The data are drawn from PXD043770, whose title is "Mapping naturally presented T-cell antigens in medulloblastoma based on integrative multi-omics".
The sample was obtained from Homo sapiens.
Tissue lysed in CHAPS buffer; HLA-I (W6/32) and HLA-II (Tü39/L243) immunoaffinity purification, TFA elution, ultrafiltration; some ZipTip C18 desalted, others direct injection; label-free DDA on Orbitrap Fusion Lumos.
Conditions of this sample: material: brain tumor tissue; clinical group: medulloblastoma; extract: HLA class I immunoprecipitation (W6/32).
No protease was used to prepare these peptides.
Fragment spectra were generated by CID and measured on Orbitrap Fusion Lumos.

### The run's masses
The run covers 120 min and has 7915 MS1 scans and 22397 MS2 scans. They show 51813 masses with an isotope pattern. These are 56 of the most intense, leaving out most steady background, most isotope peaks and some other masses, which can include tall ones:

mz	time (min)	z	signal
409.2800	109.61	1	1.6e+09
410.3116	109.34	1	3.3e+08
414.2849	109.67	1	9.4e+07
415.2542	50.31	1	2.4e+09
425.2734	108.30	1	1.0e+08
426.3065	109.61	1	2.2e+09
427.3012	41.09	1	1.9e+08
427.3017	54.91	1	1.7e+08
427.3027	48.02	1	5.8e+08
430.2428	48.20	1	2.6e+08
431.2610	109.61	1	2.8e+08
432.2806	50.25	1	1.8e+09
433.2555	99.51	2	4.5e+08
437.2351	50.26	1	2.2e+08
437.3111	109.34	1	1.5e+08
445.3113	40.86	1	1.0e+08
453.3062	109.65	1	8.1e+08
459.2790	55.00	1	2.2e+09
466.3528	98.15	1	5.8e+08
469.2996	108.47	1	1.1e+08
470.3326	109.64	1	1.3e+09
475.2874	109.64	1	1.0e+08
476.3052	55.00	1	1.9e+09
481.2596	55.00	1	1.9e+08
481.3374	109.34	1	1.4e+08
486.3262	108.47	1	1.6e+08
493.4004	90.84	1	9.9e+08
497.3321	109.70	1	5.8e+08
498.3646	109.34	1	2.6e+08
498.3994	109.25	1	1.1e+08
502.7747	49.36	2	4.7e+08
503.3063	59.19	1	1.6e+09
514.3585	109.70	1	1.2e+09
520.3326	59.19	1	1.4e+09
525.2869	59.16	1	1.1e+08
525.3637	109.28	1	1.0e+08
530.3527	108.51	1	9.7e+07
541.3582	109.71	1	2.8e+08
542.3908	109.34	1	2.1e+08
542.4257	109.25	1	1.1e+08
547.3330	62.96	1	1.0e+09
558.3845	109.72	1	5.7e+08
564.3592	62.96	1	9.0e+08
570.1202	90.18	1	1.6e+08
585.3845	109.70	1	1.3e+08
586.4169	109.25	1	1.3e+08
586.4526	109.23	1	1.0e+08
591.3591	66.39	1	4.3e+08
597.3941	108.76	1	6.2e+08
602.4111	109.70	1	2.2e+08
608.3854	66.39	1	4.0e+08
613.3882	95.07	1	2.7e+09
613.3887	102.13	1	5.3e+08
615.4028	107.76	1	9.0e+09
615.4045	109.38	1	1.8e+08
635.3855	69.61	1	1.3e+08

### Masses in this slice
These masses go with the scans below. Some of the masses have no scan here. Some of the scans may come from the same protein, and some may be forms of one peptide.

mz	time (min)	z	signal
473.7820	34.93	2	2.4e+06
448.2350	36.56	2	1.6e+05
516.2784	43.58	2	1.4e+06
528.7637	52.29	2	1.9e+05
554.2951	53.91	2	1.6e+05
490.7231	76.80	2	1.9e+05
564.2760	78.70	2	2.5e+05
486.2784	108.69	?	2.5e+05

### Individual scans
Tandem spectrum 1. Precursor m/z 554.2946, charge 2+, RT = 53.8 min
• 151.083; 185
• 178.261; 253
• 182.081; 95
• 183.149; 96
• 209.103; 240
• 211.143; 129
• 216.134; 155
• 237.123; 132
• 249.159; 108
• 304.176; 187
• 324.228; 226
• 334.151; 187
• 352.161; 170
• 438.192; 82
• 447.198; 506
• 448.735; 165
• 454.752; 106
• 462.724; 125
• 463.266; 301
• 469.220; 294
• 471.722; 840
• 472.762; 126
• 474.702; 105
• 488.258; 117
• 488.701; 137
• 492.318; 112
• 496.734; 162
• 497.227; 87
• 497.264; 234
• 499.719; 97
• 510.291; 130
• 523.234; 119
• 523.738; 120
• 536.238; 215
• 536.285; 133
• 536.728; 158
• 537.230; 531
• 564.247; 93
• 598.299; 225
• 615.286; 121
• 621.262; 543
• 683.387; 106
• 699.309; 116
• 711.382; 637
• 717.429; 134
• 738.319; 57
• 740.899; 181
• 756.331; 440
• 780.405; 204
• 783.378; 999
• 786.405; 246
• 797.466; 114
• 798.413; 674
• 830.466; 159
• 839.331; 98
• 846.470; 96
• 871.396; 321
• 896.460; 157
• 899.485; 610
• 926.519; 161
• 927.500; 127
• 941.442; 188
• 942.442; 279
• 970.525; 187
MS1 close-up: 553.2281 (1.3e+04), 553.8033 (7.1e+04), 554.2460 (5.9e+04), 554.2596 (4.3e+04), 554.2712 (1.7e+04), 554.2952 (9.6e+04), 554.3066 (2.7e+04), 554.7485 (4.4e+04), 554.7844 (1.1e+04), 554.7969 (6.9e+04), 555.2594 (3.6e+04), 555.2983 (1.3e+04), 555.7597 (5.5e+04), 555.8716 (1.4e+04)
First choice: HALFEISKY
Confidence in the match: high
Source protein: Caveolin-2 (CAV2, P51636)
Interpreted peaks: 798.413 = b7, 711.382 = b6, 899.485 = y7, 786.405 = y6, 209.103 = b2, 598.299 = b5, 780.405 = b7-H2O, 304.176 = b3-H2O, 970.525 = y8, 926.519 = b8, 510.291 = y4, 683.387 = a6, 454.752 = b8-H2O 2+, 182.081 = y1

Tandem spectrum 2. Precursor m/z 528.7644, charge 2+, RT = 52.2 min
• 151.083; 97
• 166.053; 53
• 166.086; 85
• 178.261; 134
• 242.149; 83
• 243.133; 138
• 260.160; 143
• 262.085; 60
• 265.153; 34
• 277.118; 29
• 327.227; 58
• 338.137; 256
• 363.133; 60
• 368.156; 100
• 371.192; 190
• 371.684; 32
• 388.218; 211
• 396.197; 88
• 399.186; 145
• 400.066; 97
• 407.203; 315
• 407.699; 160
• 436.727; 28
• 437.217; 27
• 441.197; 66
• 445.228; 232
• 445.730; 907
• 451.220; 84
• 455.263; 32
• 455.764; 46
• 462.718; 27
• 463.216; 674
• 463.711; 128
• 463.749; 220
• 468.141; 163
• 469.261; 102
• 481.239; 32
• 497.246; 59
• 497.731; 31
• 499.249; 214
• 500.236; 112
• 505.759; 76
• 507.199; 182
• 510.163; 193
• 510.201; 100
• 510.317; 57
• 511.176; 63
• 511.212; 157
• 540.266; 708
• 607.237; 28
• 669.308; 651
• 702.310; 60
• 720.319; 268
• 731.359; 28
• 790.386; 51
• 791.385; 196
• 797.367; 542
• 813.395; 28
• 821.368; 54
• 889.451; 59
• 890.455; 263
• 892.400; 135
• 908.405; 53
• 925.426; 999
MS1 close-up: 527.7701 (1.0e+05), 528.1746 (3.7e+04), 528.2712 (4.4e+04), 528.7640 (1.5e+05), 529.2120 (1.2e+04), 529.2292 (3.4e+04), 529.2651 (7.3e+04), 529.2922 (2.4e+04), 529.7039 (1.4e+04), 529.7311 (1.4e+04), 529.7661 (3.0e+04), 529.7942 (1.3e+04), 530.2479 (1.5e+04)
First choice: VPEDVEQQL
Confidence in the match: high
Source protein: Protein HGH1 homolog (HGH1, Q9BTY7)
Interpreted peaks: 925.426 = b8, 540.266 = b5, 669.308 = b6, 797.367 = b7, 499.249 = y4-H2O, 388.218 = y3, 371.192 = y3-NH3, 260.160 = y2, 243.133 = y2-NH3, 500.236 = y4-NH3, 242.149 = y2-H2O, 441.197 = b4, 908.405 = b8-NH3, 731.359 = y6

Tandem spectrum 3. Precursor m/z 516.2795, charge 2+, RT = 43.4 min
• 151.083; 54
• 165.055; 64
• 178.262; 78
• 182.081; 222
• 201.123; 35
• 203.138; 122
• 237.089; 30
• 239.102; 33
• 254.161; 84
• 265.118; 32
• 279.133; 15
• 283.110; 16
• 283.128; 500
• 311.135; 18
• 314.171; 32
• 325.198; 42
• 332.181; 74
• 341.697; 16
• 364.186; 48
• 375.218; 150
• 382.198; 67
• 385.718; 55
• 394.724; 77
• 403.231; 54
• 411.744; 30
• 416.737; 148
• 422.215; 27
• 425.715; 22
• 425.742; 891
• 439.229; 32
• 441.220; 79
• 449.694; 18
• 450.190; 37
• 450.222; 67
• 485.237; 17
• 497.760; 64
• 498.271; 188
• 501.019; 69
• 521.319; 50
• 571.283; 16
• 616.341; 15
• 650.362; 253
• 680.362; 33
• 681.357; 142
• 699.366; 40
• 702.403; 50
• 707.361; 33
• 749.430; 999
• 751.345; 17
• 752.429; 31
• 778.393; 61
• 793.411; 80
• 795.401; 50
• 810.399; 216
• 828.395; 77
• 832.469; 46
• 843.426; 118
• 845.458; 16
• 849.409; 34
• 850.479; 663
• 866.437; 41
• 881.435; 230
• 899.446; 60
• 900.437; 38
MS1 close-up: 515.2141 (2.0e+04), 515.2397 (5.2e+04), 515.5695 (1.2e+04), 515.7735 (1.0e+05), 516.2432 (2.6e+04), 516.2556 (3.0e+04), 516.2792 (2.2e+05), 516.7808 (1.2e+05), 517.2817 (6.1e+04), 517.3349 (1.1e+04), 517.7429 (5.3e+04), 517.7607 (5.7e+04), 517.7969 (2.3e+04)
First choice: RPAPVEVTY
Confidence in the match: high
Source protein: Protein tyrosine phosphatase type IVA 1 (PTP4A1, Q93096)
Interpreted peaks: 749.430 = b7, 425.742 = b8 2+, 850.479 = b8, 283.128 = y2, 650.362 = b6, 182.081 = y1, 375.218 = b7 2+, 416.737 = b8-H2O 2+, 254.161 = b2, 382.198 = y3, 778.393 = y7, 521.319 = b5, 364.186 = y3-H2O, 832.469 = b8-H2O, 325.198 = b3, 201.123 = int(VT), 707.361 = y6, 265.118 = y2-H2O

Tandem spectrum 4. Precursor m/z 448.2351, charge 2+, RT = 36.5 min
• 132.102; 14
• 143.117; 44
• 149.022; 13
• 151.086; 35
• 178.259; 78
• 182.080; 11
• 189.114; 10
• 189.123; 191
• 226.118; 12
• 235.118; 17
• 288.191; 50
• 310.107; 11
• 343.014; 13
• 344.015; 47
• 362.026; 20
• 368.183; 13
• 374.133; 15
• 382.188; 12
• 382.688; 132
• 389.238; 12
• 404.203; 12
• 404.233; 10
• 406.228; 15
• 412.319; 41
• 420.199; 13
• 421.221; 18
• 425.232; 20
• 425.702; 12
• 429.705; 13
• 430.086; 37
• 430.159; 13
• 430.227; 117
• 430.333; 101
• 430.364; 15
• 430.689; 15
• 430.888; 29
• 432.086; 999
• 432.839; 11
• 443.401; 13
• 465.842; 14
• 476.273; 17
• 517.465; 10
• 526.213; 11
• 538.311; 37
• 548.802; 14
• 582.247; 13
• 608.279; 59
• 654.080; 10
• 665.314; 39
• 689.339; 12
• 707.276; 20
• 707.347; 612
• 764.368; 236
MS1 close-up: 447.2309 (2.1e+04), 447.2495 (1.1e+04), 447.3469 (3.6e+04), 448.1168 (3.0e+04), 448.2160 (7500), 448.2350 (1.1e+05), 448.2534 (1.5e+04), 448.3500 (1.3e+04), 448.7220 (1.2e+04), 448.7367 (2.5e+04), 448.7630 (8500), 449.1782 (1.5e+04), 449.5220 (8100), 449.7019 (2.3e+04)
First choice: HPNASTVGL
Confidence in the match: high
Source protein: Plexin-D1 (PLXND1, Q9Y4D7)
Interpreted peaks: 707.347 = b7, 764.368 = b8, 189.123 = y2, 382.688 = b8 2+, 608.279 = b6, 288.191 = y3, 476.273 = y5, 235.118 = b2, 132.102 = y1, 420.199 = b4, 689.339 = b7-H2O, 389.238 = y4

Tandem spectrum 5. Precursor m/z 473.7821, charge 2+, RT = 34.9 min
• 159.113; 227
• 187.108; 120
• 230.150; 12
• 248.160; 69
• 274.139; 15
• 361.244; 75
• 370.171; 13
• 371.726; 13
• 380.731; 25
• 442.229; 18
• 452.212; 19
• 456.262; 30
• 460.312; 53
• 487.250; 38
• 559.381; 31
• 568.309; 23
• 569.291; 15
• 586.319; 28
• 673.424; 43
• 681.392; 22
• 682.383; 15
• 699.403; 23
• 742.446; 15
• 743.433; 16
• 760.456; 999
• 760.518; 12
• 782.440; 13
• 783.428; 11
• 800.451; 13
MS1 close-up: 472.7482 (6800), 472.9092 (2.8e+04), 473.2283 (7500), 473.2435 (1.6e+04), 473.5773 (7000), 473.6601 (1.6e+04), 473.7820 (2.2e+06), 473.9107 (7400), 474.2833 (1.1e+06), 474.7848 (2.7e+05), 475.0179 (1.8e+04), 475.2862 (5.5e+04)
First choice: SVSNVVITK
Confidence in the match: high
Source protein: Epidermal growth factor receptor substrate 15 (EPS15, P42566)
Interpreted peaks: 760.456 = y7, 159.113 = a2, 187.108 = b2, 361.244 = y3, 248.160 = y2, 460.312 = y4, 673.424 = y6, 487.250 = b5, 559.381 = y5, 586.319 = b6, 380.731 = y7 2+, 568.309 = b6-H2O, 699.403 = b7, 681.392 = b7-H2O, 743.433 = y7-NH3, 742.446 = y7-H2O, 682.383 = b7-NH3, 274.139 = b3, 569.291 = b6-NH3, 800.451 = b8, 370.171 = b4-H2O, 371.726 = y7-H2O 2+, 782.440 = b8-H2O, 230.150 = y2-H2O, 783.428 = b8-NH3

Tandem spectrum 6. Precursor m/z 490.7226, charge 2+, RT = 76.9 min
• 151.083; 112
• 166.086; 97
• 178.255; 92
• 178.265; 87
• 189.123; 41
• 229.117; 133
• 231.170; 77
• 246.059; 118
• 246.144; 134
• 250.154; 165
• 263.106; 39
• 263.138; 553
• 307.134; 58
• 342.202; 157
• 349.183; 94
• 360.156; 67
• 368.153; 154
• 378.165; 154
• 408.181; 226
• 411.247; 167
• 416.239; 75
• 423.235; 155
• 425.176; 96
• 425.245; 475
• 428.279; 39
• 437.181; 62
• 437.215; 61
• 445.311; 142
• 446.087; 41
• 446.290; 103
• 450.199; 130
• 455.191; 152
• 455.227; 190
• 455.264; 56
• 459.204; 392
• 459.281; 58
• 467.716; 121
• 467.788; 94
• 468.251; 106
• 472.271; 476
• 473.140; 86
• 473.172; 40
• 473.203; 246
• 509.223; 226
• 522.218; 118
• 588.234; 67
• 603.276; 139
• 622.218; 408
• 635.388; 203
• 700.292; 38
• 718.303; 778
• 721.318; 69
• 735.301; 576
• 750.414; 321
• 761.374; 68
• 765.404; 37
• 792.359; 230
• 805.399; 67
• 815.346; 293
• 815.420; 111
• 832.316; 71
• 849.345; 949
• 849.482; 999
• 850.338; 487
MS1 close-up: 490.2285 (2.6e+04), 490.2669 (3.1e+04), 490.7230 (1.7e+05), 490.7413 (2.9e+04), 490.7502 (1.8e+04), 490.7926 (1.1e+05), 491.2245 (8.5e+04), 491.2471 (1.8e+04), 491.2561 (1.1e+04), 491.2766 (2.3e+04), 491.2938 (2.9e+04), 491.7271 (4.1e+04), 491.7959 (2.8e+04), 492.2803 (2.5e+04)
First choice: DPFVGSDPF
Confidence in the match: fairly high
Source protein: Epidermal growth factor receptor substrate 15 (EPS15, P42566)
Interpreted peaks: 718.303 = b7, 263.138 = y2, 378.165 = y3, 603.276 = b6, 522.218 = y5, 166.086 = y1, 360.156 = b3, 700.292 = b7-H2O

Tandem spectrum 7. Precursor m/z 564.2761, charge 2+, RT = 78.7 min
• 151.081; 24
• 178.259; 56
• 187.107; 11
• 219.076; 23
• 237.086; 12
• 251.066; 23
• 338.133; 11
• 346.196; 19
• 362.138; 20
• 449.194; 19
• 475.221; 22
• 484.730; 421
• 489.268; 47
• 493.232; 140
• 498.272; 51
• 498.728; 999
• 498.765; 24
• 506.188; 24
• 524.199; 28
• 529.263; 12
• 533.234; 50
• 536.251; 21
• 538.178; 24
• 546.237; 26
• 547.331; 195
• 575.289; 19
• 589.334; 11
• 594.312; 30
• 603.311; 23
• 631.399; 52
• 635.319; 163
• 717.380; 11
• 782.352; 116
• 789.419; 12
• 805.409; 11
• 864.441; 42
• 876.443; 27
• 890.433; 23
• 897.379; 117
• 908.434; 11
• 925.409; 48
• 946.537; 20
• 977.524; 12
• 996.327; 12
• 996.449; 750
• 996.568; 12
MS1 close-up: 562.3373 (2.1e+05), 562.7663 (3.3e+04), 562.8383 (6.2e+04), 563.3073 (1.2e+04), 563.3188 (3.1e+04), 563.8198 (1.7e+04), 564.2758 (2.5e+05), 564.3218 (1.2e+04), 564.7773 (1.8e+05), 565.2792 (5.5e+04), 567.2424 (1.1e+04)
First choice: FPQYVM(+15.99)DVL
Confidence in the match: high
Source protein: Probable ATP-dependent RNA helicase DDX17 (DDX17, Q92841)
Interpreted peaks: 996.449 = b8, 635.319 = b5, 493.232 = y4, 897.379 = b7, 782.352 = b6, 475.221 = y4-H2O, 536.251 = b4, 362.138 = int(VM(+15.99)D), 346.196 = y3

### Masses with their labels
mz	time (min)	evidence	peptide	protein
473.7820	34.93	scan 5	SVSNVVITK	EPS15
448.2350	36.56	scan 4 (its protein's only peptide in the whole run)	HPNASTVGL	PLXND1 (rests on one peptide)
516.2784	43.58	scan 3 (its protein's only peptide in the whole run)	RPAPVEVTY	PTP4A1 (rests on one peptide)
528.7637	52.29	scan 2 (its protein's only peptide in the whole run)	VPEDVEQQL	HGH1 (rests on one peptide)
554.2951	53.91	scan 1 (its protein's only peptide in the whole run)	HALFEISKY	CAV2 (rests on one peptide)
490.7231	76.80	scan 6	DPFVGSDPF	EPS15
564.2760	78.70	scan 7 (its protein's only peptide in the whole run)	FPQYVM(+15.99)DVL	DDX17 (rests on one peptide)
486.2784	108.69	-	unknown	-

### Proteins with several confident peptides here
- Scans 5 and 6: 2 peptides of Epidermal growth factor receptor substrate 15 (EPS15, P42566). These scans cover residues 623-631 and 746-754 of its 896 residues.